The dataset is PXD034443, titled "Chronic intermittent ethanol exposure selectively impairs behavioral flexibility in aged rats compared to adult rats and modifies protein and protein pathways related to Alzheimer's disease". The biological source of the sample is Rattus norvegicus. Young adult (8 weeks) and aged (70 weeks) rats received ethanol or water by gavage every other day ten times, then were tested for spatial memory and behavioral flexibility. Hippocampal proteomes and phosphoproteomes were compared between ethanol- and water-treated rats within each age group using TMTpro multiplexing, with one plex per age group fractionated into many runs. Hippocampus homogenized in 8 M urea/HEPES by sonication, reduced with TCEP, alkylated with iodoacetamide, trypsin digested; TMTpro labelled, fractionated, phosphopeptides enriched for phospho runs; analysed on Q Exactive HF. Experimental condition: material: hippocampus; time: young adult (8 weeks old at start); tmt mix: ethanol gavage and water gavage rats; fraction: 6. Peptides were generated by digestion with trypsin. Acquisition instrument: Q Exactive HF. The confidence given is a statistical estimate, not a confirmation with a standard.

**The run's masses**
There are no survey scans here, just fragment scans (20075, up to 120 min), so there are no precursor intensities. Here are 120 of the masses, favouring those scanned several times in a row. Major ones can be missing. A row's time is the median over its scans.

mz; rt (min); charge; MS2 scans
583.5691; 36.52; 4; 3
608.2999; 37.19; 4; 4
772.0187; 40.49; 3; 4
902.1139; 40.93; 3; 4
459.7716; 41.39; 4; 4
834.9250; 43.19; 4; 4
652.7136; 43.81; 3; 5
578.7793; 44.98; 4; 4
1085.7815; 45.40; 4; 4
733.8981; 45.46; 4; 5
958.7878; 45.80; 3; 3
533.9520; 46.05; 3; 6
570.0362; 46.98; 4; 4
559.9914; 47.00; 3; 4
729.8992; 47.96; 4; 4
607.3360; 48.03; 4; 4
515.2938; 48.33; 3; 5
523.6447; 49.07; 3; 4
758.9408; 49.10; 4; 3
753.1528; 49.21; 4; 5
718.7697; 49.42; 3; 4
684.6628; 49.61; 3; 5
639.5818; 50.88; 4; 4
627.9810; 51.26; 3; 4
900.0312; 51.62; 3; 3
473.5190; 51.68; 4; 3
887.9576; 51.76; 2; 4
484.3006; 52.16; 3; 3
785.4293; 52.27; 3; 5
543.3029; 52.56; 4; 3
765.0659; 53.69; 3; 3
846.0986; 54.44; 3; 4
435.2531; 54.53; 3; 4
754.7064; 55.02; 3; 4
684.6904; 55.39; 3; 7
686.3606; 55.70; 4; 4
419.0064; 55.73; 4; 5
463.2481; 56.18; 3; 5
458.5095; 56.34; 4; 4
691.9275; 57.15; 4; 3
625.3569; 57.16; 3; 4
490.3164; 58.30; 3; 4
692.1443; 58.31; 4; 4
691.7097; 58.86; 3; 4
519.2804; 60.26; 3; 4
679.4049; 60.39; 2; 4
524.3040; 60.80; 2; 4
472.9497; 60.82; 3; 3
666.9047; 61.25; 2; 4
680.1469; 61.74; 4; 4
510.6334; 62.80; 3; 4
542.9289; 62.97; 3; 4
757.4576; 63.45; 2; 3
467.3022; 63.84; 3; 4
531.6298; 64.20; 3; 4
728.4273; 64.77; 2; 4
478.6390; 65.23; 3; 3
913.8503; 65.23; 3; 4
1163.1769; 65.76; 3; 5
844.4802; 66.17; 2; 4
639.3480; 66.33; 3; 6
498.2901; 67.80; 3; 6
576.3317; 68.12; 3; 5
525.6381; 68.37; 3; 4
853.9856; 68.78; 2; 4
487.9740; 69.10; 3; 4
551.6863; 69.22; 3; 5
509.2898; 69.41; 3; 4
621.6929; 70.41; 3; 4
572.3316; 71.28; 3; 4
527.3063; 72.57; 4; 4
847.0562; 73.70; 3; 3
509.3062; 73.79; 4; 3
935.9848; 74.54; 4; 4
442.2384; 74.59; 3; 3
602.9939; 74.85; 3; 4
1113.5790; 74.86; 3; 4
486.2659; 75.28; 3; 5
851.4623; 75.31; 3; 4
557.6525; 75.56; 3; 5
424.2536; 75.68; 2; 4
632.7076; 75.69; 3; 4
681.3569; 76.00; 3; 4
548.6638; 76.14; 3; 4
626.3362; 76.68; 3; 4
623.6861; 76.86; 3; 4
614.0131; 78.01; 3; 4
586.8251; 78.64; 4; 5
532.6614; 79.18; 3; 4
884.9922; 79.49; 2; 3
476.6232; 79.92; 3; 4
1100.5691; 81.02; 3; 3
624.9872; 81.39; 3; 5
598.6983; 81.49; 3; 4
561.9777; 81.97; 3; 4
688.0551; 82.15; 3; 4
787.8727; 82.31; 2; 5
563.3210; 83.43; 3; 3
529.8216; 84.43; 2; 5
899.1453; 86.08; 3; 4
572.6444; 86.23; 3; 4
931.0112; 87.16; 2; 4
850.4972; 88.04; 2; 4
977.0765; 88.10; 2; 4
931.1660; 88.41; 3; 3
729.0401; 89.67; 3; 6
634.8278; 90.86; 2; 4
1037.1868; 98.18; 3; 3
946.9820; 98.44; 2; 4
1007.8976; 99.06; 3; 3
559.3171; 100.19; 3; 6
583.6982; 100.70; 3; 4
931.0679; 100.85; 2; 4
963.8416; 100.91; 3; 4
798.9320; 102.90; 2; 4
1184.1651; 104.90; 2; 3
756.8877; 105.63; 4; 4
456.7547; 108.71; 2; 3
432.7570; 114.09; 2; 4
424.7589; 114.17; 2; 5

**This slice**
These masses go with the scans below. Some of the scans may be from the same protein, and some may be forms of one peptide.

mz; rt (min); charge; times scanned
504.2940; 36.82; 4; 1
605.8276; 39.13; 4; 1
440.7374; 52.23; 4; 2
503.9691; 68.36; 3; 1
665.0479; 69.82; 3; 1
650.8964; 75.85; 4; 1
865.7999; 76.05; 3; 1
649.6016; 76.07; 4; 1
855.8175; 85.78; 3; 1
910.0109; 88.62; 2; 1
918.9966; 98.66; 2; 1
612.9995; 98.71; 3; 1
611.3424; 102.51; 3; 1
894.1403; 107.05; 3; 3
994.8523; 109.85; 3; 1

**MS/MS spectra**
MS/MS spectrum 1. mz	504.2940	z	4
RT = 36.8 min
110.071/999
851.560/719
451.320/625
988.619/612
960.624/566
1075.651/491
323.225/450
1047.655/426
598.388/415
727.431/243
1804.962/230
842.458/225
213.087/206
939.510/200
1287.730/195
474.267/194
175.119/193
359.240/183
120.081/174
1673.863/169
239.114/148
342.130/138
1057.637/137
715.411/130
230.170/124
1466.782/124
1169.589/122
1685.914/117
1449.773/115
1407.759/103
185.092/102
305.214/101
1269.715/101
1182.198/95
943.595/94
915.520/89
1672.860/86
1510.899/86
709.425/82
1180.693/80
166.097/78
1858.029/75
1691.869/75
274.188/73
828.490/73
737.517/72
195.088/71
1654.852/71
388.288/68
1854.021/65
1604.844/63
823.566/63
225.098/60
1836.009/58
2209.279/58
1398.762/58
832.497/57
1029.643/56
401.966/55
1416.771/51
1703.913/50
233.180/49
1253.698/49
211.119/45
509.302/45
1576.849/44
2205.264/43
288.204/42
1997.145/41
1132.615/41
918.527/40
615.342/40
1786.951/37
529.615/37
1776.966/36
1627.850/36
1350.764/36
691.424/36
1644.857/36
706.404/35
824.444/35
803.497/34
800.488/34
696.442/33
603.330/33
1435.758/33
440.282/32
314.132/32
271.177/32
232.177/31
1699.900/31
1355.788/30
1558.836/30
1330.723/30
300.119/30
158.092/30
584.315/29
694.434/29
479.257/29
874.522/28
Call: [+304.2071]-K[+304.2071]NHSPDEFK[+304.2071]
Certainty: 99%
Annotation:
110.071 → imm. H
120.081 → imm. F
185.092 → internal SP
213.087 → internal PD
225.098 → internal HS
300.119 → internal SPD
305.214 → cleaved tag
342.130 → internal PDE
451.320 → y1+
598.388 → y2+
709.425 → y3-H2O+
727.431 → y3+
737.517 → b1+
823.566 → a2+
824.444 → y4-H2O+
842.458 → y4+
851.560 → b2+
939.510 → y5+
960.624 → a3+
988.619 → b3+
1047.655 → a4+
1057.637 → b4-H2O+
1075.651 → b4+
1269.715 → b6-H2O+
1287.730 → b6+
1398.762 → b7-H2O+
1416.771 → b7+

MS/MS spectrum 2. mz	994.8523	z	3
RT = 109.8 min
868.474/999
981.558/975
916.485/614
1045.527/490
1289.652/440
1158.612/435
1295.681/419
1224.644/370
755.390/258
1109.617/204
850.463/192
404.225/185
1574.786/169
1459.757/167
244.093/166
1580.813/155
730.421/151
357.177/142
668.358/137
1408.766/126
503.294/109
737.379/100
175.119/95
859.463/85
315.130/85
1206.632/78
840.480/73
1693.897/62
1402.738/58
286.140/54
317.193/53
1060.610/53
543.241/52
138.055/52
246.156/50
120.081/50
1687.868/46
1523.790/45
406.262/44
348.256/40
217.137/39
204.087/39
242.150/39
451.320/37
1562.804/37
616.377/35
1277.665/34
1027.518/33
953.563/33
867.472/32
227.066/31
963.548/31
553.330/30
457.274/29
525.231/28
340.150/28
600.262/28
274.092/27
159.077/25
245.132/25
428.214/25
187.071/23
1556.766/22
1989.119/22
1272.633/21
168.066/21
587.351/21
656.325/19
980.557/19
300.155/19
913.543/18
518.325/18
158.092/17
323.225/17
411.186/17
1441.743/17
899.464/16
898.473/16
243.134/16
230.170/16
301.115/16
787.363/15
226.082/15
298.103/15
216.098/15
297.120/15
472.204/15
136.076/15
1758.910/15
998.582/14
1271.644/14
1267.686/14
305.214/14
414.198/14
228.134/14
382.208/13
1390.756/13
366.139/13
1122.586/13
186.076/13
Call: [+304.2071]-TFDSLIQDALDGLMLEGENIVSAAR
Certainty: 99%
Annotation:
120.081 → imm. F
158.092 → y1-NH3+
159.077 → internal SA
175.119 → y1+
187.071 → internal DA
216.098 → internal QD-CO
217.137 → internal LM-CO
228.134 → internal NI
242.150 → internal IQ
243.134 → internal LE
244.093 → internal QD
245.132 → internal LM
246.156 → y2+
286.140 → internal LDG
300.155 → internal DAL
301.115 → internal GEN
305.214 → cleaved tag
315.130 → internal QDA
317.193 → y3+
357.177 → internal IQD
404.225 → y4+
406.262 → b1+
414.198 → internal GENI
428.214 → internal IQDA
503.294 → y5+
553.330 → b2+
616.377 → y6+
668.358 → b3+
730.421 → y7+
737.379 → b4-H2O+
755.390 → b4+
840.480 → a5+
850.463 → b5-H2O+
859.463 → y8+
868.474 → b5+
898.473 → y9-H2O+
899.464 → y9-NH3+
916.485 → y9+
953.563 → a6+
963.548 → b6-H2O+
981.558 → b6+
1027.518 → y10-H2O+
1045.527 → y10+
1109.617 → b7+
1158.612 → y11+
1206.632 → b8-H2O+
1224.644 → b8+
1267.686 → a9+
1271.644 → y12-H2O+
1272.633 → y12-NH3+
1277.665 → b9-H2O+
1289.652 → y12+
1295.681 → b9+
1390.756 → b10-H2O+
1402.738 → y13+
1408.766 → b10+
1441.743 → y14-H2O+
1459.757 → y14+
1523.790 → b11+
1556.766 → y15-H2O+
1562.804 → b12-H2O+
1574.786 → y15+
1580.813 → b12+
1687.868 → y16+
1693.897 → b13+
1758.910 → y17+

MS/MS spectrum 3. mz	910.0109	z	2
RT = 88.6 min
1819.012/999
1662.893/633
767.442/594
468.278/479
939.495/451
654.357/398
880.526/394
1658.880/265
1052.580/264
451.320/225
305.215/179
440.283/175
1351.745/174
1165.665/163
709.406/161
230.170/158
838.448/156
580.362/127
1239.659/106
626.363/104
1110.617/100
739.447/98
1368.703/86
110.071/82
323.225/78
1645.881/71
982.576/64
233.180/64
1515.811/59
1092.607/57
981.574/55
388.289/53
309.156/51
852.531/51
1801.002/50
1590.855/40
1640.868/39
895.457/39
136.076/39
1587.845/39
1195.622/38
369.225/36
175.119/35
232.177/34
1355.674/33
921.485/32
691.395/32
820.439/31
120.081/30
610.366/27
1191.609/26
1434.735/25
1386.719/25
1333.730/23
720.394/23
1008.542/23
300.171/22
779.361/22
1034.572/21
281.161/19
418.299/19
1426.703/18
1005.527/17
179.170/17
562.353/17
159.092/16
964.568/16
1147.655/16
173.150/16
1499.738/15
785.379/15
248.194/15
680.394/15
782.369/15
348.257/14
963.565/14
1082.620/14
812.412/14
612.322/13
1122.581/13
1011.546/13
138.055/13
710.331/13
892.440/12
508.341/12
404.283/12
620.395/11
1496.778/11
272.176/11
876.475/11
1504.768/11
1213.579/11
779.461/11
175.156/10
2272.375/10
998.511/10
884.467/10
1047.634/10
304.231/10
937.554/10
Call: [+304.2071]-YWLITEEEK[+304.2071]
Certainty: 99%
Annotation:
136.076 → imm. Y
159.092 → imm. W
272.176 → internal WL-CO
300.171 → internal WL
305.215 → cleaved tag
440.283 → a1+
451.320 → y1+
468.278 → b1+
562.353 → y2-H2O+
580.362 → y2+
626.363 → a2+
654.357 → b2+
691.395 → y3-H2O+
709.406 → y3+
739.447 → a3+
767.442 → b3+
820.439 → y4-H2O+
838.448 → y4+
852.531 → a4+
880.526 → b4+
921.485 → y5-H2O+
939.495 → y5+
963.565 → b5-H2O+
964.568 → b5-H2O+ isotope
981.574 → b5+
982.576 → b5+ isotope
1034.572 → y6-H2O+
1052.580 → y6+
1082.620 → a6+
1092.607 → b6-H2O+
1110.617 → b6+
1147.655 → y7-H2O+
1165.665 → y7+
1239.659 → b7+
1333.730 → y8-H2O+
1351.745 → y8+
1368.703 → b8+
1819.012 → precursor+

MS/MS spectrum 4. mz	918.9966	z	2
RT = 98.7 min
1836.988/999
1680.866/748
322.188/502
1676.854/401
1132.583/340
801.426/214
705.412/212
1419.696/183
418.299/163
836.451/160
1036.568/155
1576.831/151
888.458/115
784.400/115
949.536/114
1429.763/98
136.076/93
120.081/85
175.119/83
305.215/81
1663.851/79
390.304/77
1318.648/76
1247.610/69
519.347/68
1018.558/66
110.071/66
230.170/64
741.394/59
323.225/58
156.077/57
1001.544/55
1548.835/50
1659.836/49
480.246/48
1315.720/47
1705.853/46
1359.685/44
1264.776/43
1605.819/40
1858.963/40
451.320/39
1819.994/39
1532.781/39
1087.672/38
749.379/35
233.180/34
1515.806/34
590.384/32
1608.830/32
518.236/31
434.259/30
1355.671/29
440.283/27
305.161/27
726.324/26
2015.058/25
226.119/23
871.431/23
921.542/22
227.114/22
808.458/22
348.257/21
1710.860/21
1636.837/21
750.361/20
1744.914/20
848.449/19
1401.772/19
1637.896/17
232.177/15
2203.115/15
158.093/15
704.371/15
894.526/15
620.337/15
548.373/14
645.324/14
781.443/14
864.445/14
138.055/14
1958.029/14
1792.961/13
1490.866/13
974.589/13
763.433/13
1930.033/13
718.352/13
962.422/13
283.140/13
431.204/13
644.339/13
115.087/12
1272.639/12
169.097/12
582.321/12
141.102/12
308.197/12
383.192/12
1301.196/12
Call: [+304.2071]-LTADMISPPLGDFR
Certainty: 99%
Annotation:
120.081 → imm. F
158.093 → y1-NH3+
175.119 → y1+
305.161 → y2-NH3+
305.215 → cleaved tag
308.197 → internal PPL
322.188 → y2+
383.192 → internal PLGD
390.304 → a1+
418.299 → b1+
480.246 → internal PPLGD
519.347 → b2+
590.384 → b3+
704.371 → y6+
705.412 → b4+
784.400 → y7-NH3+
801.426 → y7+
808.458 → a5+
836.451 → b5+
871.431 → y8-NH3+
888.458 → y8+
921.542 → a6+
949.536 → b6+
1001.544 → y9+
1018.558 → b7-H2O+
1036.568 → b7+
1132.583 → y10+
1247.610 → y11+
1318.648 → y12+
1419.696 → y13+
1515.806 → b12+
1836.988 → precursor+

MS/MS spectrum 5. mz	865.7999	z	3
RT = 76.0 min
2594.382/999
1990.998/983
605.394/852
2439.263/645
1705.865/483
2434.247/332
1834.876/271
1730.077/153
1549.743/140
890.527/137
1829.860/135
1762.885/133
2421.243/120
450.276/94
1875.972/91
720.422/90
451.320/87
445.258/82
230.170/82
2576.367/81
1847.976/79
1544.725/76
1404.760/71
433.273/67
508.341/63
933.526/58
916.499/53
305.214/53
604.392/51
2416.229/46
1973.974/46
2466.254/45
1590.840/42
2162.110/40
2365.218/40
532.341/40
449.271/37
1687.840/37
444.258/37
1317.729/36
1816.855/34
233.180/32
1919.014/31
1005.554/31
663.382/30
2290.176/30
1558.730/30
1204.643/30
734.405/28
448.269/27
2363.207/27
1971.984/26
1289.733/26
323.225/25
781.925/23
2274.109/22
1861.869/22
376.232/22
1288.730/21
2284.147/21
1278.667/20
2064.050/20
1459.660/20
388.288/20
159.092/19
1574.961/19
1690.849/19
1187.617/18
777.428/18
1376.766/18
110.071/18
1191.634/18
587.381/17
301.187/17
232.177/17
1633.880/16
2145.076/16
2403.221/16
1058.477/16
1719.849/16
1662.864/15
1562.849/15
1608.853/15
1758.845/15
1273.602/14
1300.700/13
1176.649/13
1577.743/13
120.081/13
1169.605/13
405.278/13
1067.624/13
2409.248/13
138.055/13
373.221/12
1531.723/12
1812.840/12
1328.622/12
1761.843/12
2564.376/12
Call: [+304.2071]-QVMNRPSSISWDGLDPGK[+304.2071]
Certainty: 99%
Annotation:
159.092 → imm. W
305.214 → cleaved tag
405.278 → a1+
433.273 → b1+
451.320 → y1+
508.341 → y2+
532.341 → b2+
587.381 → y3-H2O+
605.394 → y3+
663.382 → b3+
720.422 → y4+
777.428 → b4+
890.527 → y6+
916.499 → b5-NH3+
933.526 → b5+
1005.554 → y7+
1176.649 → a8+
1187.617 → b8-NH3+
1191.634 → y8+
1204.643 → b8+
1278.667 → y9+
1289.733 → a9+
1300.700 → b9-NH3+
1317.729 → b9+
1376.766 → a10+
1404.760 → b10+
1562.849 → a11+
1590.840 → b11+
1662.864 → y13+
1705.865 → b12+
1762.885 → b13+
1847.976 → a14+
1875.972 → b14+
1973.974 → b15-NH3+
1990.998 → b15+
2064.050 → y16+
2145.076 → b17+

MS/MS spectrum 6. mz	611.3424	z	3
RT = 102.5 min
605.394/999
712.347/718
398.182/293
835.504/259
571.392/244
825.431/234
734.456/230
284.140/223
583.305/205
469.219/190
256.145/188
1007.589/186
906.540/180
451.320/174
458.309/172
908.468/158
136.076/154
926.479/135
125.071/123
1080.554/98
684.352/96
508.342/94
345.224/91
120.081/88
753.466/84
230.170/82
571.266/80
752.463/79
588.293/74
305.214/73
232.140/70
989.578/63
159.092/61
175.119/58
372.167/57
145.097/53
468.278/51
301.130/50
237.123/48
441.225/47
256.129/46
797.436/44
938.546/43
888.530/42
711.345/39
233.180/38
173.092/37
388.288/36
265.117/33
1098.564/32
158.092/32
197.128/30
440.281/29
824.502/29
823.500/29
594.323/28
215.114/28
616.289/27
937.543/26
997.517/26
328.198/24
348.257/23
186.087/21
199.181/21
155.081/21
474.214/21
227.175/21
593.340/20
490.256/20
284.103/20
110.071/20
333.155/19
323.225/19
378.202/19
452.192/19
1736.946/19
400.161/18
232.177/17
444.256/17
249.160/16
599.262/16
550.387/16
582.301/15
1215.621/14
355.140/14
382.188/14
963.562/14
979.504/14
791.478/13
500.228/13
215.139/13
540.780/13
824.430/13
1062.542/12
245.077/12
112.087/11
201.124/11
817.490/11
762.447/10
Call: [+304.2071]-YDEITATYLLLGR
Certainty: 99%
Annotation:
112.087 → imm. R-NH3
136.076 → imm. Y
145.097 → internal TA-CO
155.081 → internal TA-H2O
158.092 → y1-NH3+
173.092 → internal TA
175.119 → y1+
197.128 → internal IT-H2O
199.181 → internal LL-CO
215.114 → y2-NH3+
215.139 → internal IT
227.175 → internal LL
232.140 → y2+
237.123 → internal TY-CO
245.077 → internal DE
265.117 → internal TY
305.214 → cleaved tag
328.198 → y3-NH3+
345.224 → y3+
378.202 → internal TYL
440.281 → a1+
458.309 → y4+
468.278 → b1+
571.392 → y5+
583.305 → b2+
684.352 → a3+
712.347 → b3+
734.456 → y6+
797.436 → a4+
817.490 → y7-H2O+
825.431 → b4+
835.504 → y7+
888.530 → y8-H2O+
906.540 → y8+
908.468 → b5-H2O+
926.479 → b5+
979.504 → b6-H2O+
989.578 → y9-H2O+
997.517 → b6+
1007.589 → y9+
1080.554 → b7-H2O+
1098.564 → b7+

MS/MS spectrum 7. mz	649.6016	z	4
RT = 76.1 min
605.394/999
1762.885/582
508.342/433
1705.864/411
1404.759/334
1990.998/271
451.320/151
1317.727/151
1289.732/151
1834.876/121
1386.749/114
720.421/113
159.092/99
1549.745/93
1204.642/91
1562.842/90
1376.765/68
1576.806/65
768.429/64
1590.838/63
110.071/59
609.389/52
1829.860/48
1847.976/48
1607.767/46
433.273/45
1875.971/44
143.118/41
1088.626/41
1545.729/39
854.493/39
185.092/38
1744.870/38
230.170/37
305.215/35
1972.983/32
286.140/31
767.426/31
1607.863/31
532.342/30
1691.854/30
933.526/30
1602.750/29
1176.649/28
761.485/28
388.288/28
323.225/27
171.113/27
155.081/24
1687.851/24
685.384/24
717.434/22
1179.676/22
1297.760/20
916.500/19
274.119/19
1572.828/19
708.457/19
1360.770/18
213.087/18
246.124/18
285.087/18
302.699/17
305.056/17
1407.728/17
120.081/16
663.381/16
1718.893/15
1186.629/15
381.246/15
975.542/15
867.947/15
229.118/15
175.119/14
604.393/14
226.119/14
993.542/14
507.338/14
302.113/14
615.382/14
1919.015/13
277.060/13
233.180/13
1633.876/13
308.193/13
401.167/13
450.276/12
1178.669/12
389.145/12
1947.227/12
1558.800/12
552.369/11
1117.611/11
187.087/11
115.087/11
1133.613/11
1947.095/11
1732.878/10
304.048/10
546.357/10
Same neutral mass as scan 5, at another charge and at about the same time. Shared peaks include that scan's b12+, b13+, b14+, b15+, y1+, y2+, y3+ and y4+.
Call: [+304.2071]-QVMNRPSSISWDGLDPGK[+304.2071]
Certainty: 99%
Annotation:
143.118 → internal GL-CO
155.081 → internal PG
159.092 → imm. W
171.113 → internal GL
185.092 → internal PS
213.087 → internal DP
229.118 → internal LD
246.124 → internal SW-CO
274.119 → internal SW
286.140 → internal DGL
302.113 → internal WD
305.215 → cleaved tag
389.145 → internal SWD
401.167 → internal DGLD
433.273 → b1+
451.320 → y1+
508.342 → y2+
532.342 → b2+
605.394 → y3+
663.381 → b3+
720.421 → y4+
916.500 → b5-NH3+
933.526 → b5+
1117.611 → b7+
1176.649 → a8+
1186.629 → b8-H2O+
1204.642 → b8+
1289.732 → a9+
1317.727 → b9+
1376.765 → a10+
1386.749 → b10-H2O+
1404.759 → b10+
1562.842 → a11+
1572.828 → b11-H2O+
1590.838 → b11+
1687.851 → b12-H2O+
1705.864 → b12+
1744.870 → b13-H2O+
1762.885 → b13+
1847.976 → a14+
1875.971 → b14+
1972.983 → b15-H2O+
1990.998 → b15+

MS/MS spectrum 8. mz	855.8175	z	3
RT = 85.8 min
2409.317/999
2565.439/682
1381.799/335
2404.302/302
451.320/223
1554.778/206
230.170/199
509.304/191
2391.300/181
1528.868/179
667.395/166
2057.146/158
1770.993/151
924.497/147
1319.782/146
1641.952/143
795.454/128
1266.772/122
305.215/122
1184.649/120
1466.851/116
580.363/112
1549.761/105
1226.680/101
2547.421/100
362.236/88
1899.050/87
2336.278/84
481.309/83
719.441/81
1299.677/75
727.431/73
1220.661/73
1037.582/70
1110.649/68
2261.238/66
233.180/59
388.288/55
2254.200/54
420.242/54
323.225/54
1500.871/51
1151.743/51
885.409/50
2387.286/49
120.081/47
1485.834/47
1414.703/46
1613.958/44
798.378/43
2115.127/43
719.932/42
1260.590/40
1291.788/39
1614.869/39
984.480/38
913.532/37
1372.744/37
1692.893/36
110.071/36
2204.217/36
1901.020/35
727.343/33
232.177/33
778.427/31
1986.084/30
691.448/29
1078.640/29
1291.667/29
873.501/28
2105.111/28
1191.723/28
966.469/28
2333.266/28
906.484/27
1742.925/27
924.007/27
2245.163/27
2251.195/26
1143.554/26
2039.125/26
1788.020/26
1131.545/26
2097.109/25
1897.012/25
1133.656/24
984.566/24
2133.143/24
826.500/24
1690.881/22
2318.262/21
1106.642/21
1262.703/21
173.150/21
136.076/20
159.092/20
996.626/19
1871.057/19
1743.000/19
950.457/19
Call: [+304.2071]-GFPIK[+304.2071]DDFLEQSEK[+304.2071]
Certainty: 99%
Annotation:
120.081 → imm. F
305.215 → cleaved tag
362.236 → b1+
451.320 → y1+
481.309 → a2+
509.304 → b2+
580.363 → y2+
667.395 → y3+
691.448 → a4+
719.441 → b4+
778.427 → y4-NH3+
795.454 → y4+
873.501 → internal PIK[+304.2071]DD
906.484 → y5-H2O+
924.007 → y10++
924.497 → y5+
1037.582 → y6+
1151.743 → b5+
1184.649 → y7+
1266.772 → b6+
1299.677 → y8+
1381.799 → b7+
1414.703 → y9+
1500.871 → a8+
1528.868 → b8+
1613.958 → a9+
1641.952 → b9+
1743.000 → a10+
1770.993 → b10+
1871.057 → a11+
1899.050 → b11+
1986.084 → b12+
2039.125 → y12-H2O+
2057.146 → y12+
2097.109 → b13-H2O+
2115.127 → b13+
2204.217 → y13+
2565.439 → precursor+

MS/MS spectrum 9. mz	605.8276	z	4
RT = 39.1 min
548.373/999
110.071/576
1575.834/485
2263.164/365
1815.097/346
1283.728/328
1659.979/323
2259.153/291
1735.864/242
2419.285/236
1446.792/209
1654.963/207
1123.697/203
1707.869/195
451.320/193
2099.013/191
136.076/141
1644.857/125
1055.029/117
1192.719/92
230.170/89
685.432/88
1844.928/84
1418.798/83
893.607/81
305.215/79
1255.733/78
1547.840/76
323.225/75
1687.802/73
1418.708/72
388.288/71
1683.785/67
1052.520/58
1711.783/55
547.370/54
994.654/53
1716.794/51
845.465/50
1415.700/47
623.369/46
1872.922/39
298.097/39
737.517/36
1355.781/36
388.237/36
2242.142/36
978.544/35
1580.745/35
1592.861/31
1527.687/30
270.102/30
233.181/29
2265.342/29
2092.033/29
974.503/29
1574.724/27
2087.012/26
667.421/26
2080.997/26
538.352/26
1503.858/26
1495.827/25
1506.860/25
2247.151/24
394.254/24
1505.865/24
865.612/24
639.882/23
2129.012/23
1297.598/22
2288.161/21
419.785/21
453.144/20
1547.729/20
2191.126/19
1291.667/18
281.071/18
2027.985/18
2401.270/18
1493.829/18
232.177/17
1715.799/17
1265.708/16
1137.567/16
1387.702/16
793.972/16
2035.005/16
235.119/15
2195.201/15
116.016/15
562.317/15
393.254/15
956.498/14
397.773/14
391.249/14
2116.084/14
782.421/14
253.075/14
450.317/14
Call: [+304.2071]-K[+304.2071]GVTEC[+57.0215]YEC[+57.0215]HPK[+304.2071]
Certainty: 99%
Annotation:
110.071 → imm. H
136.076 → imm. Y
235.119 → internal HP
270.102 → internal C[+57.0215]H-CO
298.097 → internal C[+57.0215]H
305.215 → cleaved tag
397.773 → b2++
451.320 → y1+
453.144 → internal EC[+57.0215]Y
548.373 → y2+
667.421 → y3-H2O+
685.432 → y3+
737.517 → b1+
845.465 → y4+
865.612 → a3+
893.607 → b3+
956.498 → y5-H2O+
974.503 → y5+
994.654 → b4+
1123.697 → b5+
1137.567 → y6+
1255.733 → a6+
1265.708 → b6-H2O+
1283.728 → b6+
1297.598 → y7+
1418.798 → a7+
1446.792 → b7+
1527.687 → y9+
1547.840 → a8+
1575.834 → b8+
1683.785 → y11+
1707.869 → a9+
1735.864 → b9+
1844.928 → a10+
1872.922 → b10+

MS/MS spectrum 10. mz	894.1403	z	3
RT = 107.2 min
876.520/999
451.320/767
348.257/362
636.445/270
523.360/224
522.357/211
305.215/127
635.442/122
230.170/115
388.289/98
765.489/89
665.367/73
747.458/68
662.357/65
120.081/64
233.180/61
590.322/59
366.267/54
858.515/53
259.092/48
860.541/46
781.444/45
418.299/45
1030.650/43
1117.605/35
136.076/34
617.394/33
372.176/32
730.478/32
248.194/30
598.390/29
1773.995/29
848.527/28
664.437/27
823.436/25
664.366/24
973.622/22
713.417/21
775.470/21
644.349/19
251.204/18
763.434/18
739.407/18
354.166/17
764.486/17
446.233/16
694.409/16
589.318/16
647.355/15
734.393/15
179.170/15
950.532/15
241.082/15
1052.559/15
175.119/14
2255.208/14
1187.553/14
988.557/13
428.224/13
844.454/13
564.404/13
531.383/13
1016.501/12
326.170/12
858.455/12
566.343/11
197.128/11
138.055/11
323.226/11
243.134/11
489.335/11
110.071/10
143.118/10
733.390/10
Call: [+304.2071]-LLTDILGIEDYNGDMDFK[+304.2071]
Certainty: 99%
Annotation:
120.081 → imm. F
136.076 → imm. Y
305.215 → cleaved tag
418.299 → b1+
451.320 → y1+
531.383 → b2+
598.390 → y2+
713.417 → y3+
747.458 → b4+
844.454 → y4+
860.541 → b5+
973.622 → b6+
1016.501 → y6+
1030.650 → b7+

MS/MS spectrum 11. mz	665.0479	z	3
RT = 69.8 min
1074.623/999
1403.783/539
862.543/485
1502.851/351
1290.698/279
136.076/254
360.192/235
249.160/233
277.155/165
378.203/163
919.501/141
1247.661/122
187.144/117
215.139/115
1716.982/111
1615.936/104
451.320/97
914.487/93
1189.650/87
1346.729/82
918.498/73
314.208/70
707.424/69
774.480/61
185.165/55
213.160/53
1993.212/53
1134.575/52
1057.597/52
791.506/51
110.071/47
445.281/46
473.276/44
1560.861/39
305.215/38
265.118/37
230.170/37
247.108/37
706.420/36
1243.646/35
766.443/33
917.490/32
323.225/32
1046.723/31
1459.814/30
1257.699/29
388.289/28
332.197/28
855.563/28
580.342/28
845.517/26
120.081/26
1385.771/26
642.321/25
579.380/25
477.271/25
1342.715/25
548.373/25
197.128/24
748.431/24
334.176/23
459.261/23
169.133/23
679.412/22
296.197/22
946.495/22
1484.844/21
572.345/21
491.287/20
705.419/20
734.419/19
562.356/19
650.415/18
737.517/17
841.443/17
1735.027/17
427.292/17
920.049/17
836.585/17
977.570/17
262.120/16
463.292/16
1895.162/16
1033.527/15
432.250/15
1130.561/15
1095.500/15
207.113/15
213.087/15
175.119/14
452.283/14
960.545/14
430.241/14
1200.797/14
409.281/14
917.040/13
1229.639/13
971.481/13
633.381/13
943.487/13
Call: LYTLVLTDPDAPSRK[+304.2071]
Certainty: 99%
Annotation:
136.076 → imm. Y
185.165 → internal LV-CO
187.144 → internal TL-CO
197.128 → internal TL-H2O
213.087 → internal DP
213.160 → internal LV
215.139 → internal TL
247.108 → internal YT-H2O
249.160 → a2+
265.118 → internal YT
277.155 → b2+
296.197 → internal TLV-H2O
305.215 → cleaved tag
314.208 → internal TLV
360.192 → b3-H2O+
378.203 → b3+
427.292 → internal TLVL
451.320 → y1+
463.292 → a4+
473.276 → b4-H2O+
477.271 → internal YTLV
491.287 → b4+
572.345 → b5-H2O+
774.480 → y4-NH3+
791.506 → y4+
845.517 → y5-NH3+
862.543 → y5+
960.545 → y6-NH3+
977.570 → y6+
1057.597 → y7-NH3+
1074.623 → y7+
1189.650 → y8+
1290.698 → y9+
1385.771 → y10-H2O+
1403.783 → y10+
1484.844 → y11-H2O+
1502.851 → y11+
1615.936 → y12+
1716.982 → y13+

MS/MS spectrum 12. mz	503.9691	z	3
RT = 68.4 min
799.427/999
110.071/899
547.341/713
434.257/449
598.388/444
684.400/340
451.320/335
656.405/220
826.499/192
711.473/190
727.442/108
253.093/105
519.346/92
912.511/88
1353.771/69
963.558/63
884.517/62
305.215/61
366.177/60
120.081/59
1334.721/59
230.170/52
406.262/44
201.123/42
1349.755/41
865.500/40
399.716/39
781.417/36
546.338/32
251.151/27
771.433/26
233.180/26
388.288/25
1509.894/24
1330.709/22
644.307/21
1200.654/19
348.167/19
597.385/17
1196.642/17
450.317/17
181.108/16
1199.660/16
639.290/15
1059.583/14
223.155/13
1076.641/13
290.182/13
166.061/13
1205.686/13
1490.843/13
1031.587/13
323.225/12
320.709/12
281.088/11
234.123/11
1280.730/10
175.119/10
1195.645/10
Call: [+304.2071]-ELHDLFK[+304.2071]
Certainty: 99%
Annotation:
110.071 → imm. H
120.081 → imm. F
223.155 → internal LH-CO
251.151 → internal LH
253.093 → internal HD
305.215 → cleaved tag
366.177 → internal LHD
406.262 → a1+
434.257 → b1+
451.320 → y1+
519.346 → a2+
547.341 → b2+
598.388 → y2+
656.405 → a3+
684.400 → b3+
711.473 → y3+
771.433 → a4+
781.417 → b4-H2O+
799.427 → b4+
826.499 → y4+
884.517 → a5+
912.511 → b5+
963.558 → y5+
1031.587 → a6+
1059.583 → b6+
1076.641 → y6+
1509.894 → precursor+

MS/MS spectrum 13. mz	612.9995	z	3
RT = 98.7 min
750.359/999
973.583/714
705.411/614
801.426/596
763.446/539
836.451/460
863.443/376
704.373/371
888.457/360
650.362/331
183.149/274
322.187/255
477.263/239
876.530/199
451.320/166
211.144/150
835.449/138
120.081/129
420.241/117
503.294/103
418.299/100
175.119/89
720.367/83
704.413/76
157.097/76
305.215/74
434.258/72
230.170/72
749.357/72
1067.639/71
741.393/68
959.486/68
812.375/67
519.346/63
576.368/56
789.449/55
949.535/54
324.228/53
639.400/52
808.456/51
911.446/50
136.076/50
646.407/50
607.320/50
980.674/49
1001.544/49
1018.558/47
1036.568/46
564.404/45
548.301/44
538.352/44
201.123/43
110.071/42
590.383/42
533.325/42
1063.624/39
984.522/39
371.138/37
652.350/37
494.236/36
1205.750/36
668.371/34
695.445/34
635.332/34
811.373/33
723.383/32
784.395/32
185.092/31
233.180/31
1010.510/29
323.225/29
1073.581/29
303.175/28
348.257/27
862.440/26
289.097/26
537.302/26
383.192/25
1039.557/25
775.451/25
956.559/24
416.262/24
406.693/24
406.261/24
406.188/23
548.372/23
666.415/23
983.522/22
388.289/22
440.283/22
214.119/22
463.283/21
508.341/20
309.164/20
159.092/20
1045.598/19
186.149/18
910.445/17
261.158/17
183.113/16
The same neutral mass as scan 4, in a different charge state and at about the same time. The peaks in common include that scan's b6+, b7+, y1+, y2+, y6+, y7+, y8+ and y9+.
Call: [+304.2071]-LTADMISPPLGDFR
Certainty: 99%
Annotation:
120.081 → imm. F
175.119 → y1+
305.215 → cleaved tag
322.187 → y2+
383.192 → internal PLGD
418.299 → b1+
494.236 → y4+
519.346 → b2+
590.383 → b3+
607.320 → y5+
704.373 → y6+
705.411 → b4+
784.395 → y7-NH3+
801.426 → y7+
808.456 → a5+
836.451 → b5+
888.457 → y8+
949.535 → b6+
983.522 → y9-H2O+
984.522 → y9-NH3+
1001.544 → y9+
1018.558 → b7-H2O+
1036.568 → b7+

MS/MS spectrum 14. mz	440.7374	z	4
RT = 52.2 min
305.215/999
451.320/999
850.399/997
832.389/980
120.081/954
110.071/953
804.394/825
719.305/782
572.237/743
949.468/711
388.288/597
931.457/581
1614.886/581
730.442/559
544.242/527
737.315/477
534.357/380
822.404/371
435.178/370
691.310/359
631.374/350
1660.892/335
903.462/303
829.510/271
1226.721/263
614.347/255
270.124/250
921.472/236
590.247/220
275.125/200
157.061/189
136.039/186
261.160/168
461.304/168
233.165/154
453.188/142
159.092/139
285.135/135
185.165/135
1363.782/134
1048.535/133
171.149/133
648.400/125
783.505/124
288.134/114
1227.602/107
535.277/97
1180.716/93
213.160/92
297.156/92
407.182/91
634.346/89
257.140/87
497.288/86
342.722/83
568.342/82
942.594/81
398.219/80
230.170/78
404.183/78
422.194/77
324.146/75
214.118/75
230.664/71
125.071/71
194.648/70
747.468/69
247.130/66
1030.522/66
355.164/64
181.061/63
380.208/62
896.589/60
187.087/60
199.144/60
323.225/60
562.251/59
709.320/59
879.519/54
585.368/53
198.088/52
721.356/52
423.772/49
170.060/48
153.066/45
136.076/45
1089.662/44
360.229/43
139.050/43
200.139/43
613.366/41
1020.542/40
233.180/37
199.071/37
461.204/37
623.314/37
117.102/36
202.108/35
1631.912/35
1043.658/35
Call: EWHHFLVVNM[+15.9949]K[+304.2071]
Certainty: 99%
Annotation:
110.071 → imm. H
120.081 → imm. F
159.092 → imm. W
171.149 → internal VV-CO
185.165 → internal LV-CO
199.144 → internal VV
213.160 → internal LV
214.118 → internal VN
233.165 → internal FL-CO
247.130 → internal HH-CO
257.140 → internal HF-CO
261.160 → internal FL
275.125 → internal HH
285.135 → internal HF
288.134 → a2+
305.215 → cleaved tag
324.146 → internal WH
360.229 → internal FLV
398.219 → internal HFL
422.194 → internal HHF
435.178 → b3-H2O+
451.320 → y1+
453.188 → b3+
461.204 → internal WHH
497.288 → internal HFLV
534.357 → y2-CH4SO+
535.277 → internal HHFL
562.251 → a4+
572.237 → b4-H2O+
590.247 → b4+
648.400 → y3-CH4SO+
709.320 → a5+
719.305 → b5-H2O+
737.315 → b5+
747.468 → y4-CH4SO+
822.404 → a6+
832.389 → b6-H2O+
850.399 → b6+
921.472 → a7+
931.457 → b7-H2O+
949.468 → b7+
1020.542 → a8+
1030.522 → b8-H2O+
1048.535 → b8+

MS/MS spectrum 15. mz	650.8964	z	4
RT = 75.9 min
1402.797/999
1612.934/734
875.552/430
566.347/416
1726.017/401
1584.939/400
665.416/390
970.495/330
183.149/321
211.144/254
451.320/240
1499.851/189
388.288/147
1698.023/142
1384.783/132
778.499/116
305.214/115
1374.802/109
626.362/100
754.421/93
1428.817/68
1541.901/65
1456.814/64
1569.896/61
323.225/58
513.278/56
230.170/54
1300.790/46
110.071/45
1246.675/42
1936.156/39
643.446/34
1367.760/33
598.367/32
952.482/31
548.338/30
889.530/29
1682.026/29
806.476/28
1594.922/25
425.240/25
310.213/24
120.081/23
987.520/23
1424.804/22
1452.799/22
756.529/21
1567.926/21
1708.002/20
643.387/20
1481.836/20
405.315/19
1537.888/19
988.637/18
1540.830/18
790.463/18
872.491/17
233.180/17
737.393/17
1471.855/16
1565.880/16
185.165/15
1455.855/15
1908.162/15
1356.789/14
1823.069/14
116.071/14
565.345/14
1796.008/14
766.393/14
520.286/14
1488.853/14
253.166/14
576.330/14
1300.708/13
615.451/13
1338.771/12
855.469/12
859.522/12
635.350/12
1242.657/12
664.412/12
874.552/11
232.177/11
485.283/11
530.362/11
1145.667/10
Call: LRNELQTDK[+304.2071]PIIPLVDK[+304.2071]
Certainty: 99%
Annotation:
183.149 → internal PI-CO
211.144 → internal PI
253.166 → b2-NH3+
305.214 → cleaved tag
310.213 → internal PLV
425.240 → internal PLVD
451.320 → y1+
485.283 → a4+
513.278 → b4+
530.362 → internal K[+304.2071]P
548.338 → y2-H2O+
566.347 → y2+
598.367 → a5+
626.362 → b5+
643.446 → internal K[+304.2071]PI
665.416 → y3+
737.393 → b6-NH3+
754.421 → b6+
756.529 → internal K[+304.2071]PII
778.499 → y4+
855.469 → b7+
875.552 → y5+
952.482 → b8-H2O+
970.495 → b8+
988.637 → y6+
1300.790 → precursor++
1374.802 → a9+
1384.783 → b9-H2O+
1402.797 → b9+
1471.855 → a10+
1481.836 → b10-H2O+
1499.851 → b10+
1584.939 → a11+
1594.922 → b11-H2O+
1612.934 → b11+
1698.023 → a12+
1708.002 → b12-H2O+
1726.017 → b12+
1823.069 → b13+
1908.162 → a14+
1936.156 → b14+

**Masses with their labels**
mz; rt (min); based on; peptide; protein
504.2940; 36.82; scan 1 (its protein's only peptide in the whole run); [+304.2071]-K[+304.2071]NHSPDEFK[+304.2071]; Mecr (rests on one peptide)
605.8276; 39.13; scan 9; [+304.2071]-K[+304.2071]GVTEC[+57.0215]YEC[+57.0215]HPK[+304.2071]; Uba2
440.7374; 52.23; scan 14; EWHHFLVVNM[+15.9949]K[+304.2071]; Pebp1
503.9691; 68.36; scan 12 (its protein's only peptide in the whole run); [+304.2071]-ELHDLFK[+304.2071]; Ufsp2 (rests on one peptide)
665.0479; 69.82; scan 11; LYTLVLTDPDAPSRK[+304.2071]; Pebp1
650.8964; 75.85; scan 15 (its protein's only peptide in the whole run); LRNELQTDK[+304.2071]PIIPLVDK[+304.2071]; Armt1 (rests on one peptide)
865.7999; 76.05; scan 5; [+304.2071]-QVMNRPSSISWDGLDPGK[+304.2071]; Pebp1
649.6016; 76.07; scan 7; [+304.2071]-QVMNRPSSISWDGLDPGK[+304.2071]; Pebp1
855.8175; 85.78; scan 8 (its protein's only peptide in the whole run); [+304.2071]-GFPIK[+304.2071]DDFLEQSEK[+304.2071]; Serpinf2 (rests on one peptide)
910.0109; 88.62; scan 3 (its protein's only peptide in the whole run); [+304.2071]-YWLITEEEK[+304.2071]; Fbxo3 (rests on one peptide)
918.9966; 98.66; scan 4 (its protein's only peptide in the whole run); [+304.2071]-LTADMISPPLGDFR; Cdc42ep1 (rests on one peptide)
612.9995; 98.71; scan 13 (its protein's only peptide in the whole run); [+304.2071]-LTADMISPPLGDFR; Cdc42ep1 (rests on one peptide)
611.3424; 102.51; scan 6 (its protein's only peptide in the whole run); [+304.2071]-YDEITATYLLLGR; Mark3 (rests on one peptide)
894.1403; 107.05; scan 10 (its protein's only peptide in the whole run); [+304.2071]-LLTDILGIEDYNGDMDFK[+304.2071]; Pnpt1 (rests on one peptide)
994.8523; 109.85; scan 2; [+304.2071]-TFDSLIQDALDGLMLEGENIVSAAR; Exoc7

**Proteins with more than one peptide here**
- Scans 5, 7, 11 and 14: 3 peptides of Phosphatidylethanolamine-binding protein 1 (Pebp1, P31044). These scans cover residues 45-77 and 83-93 of its 187 residues.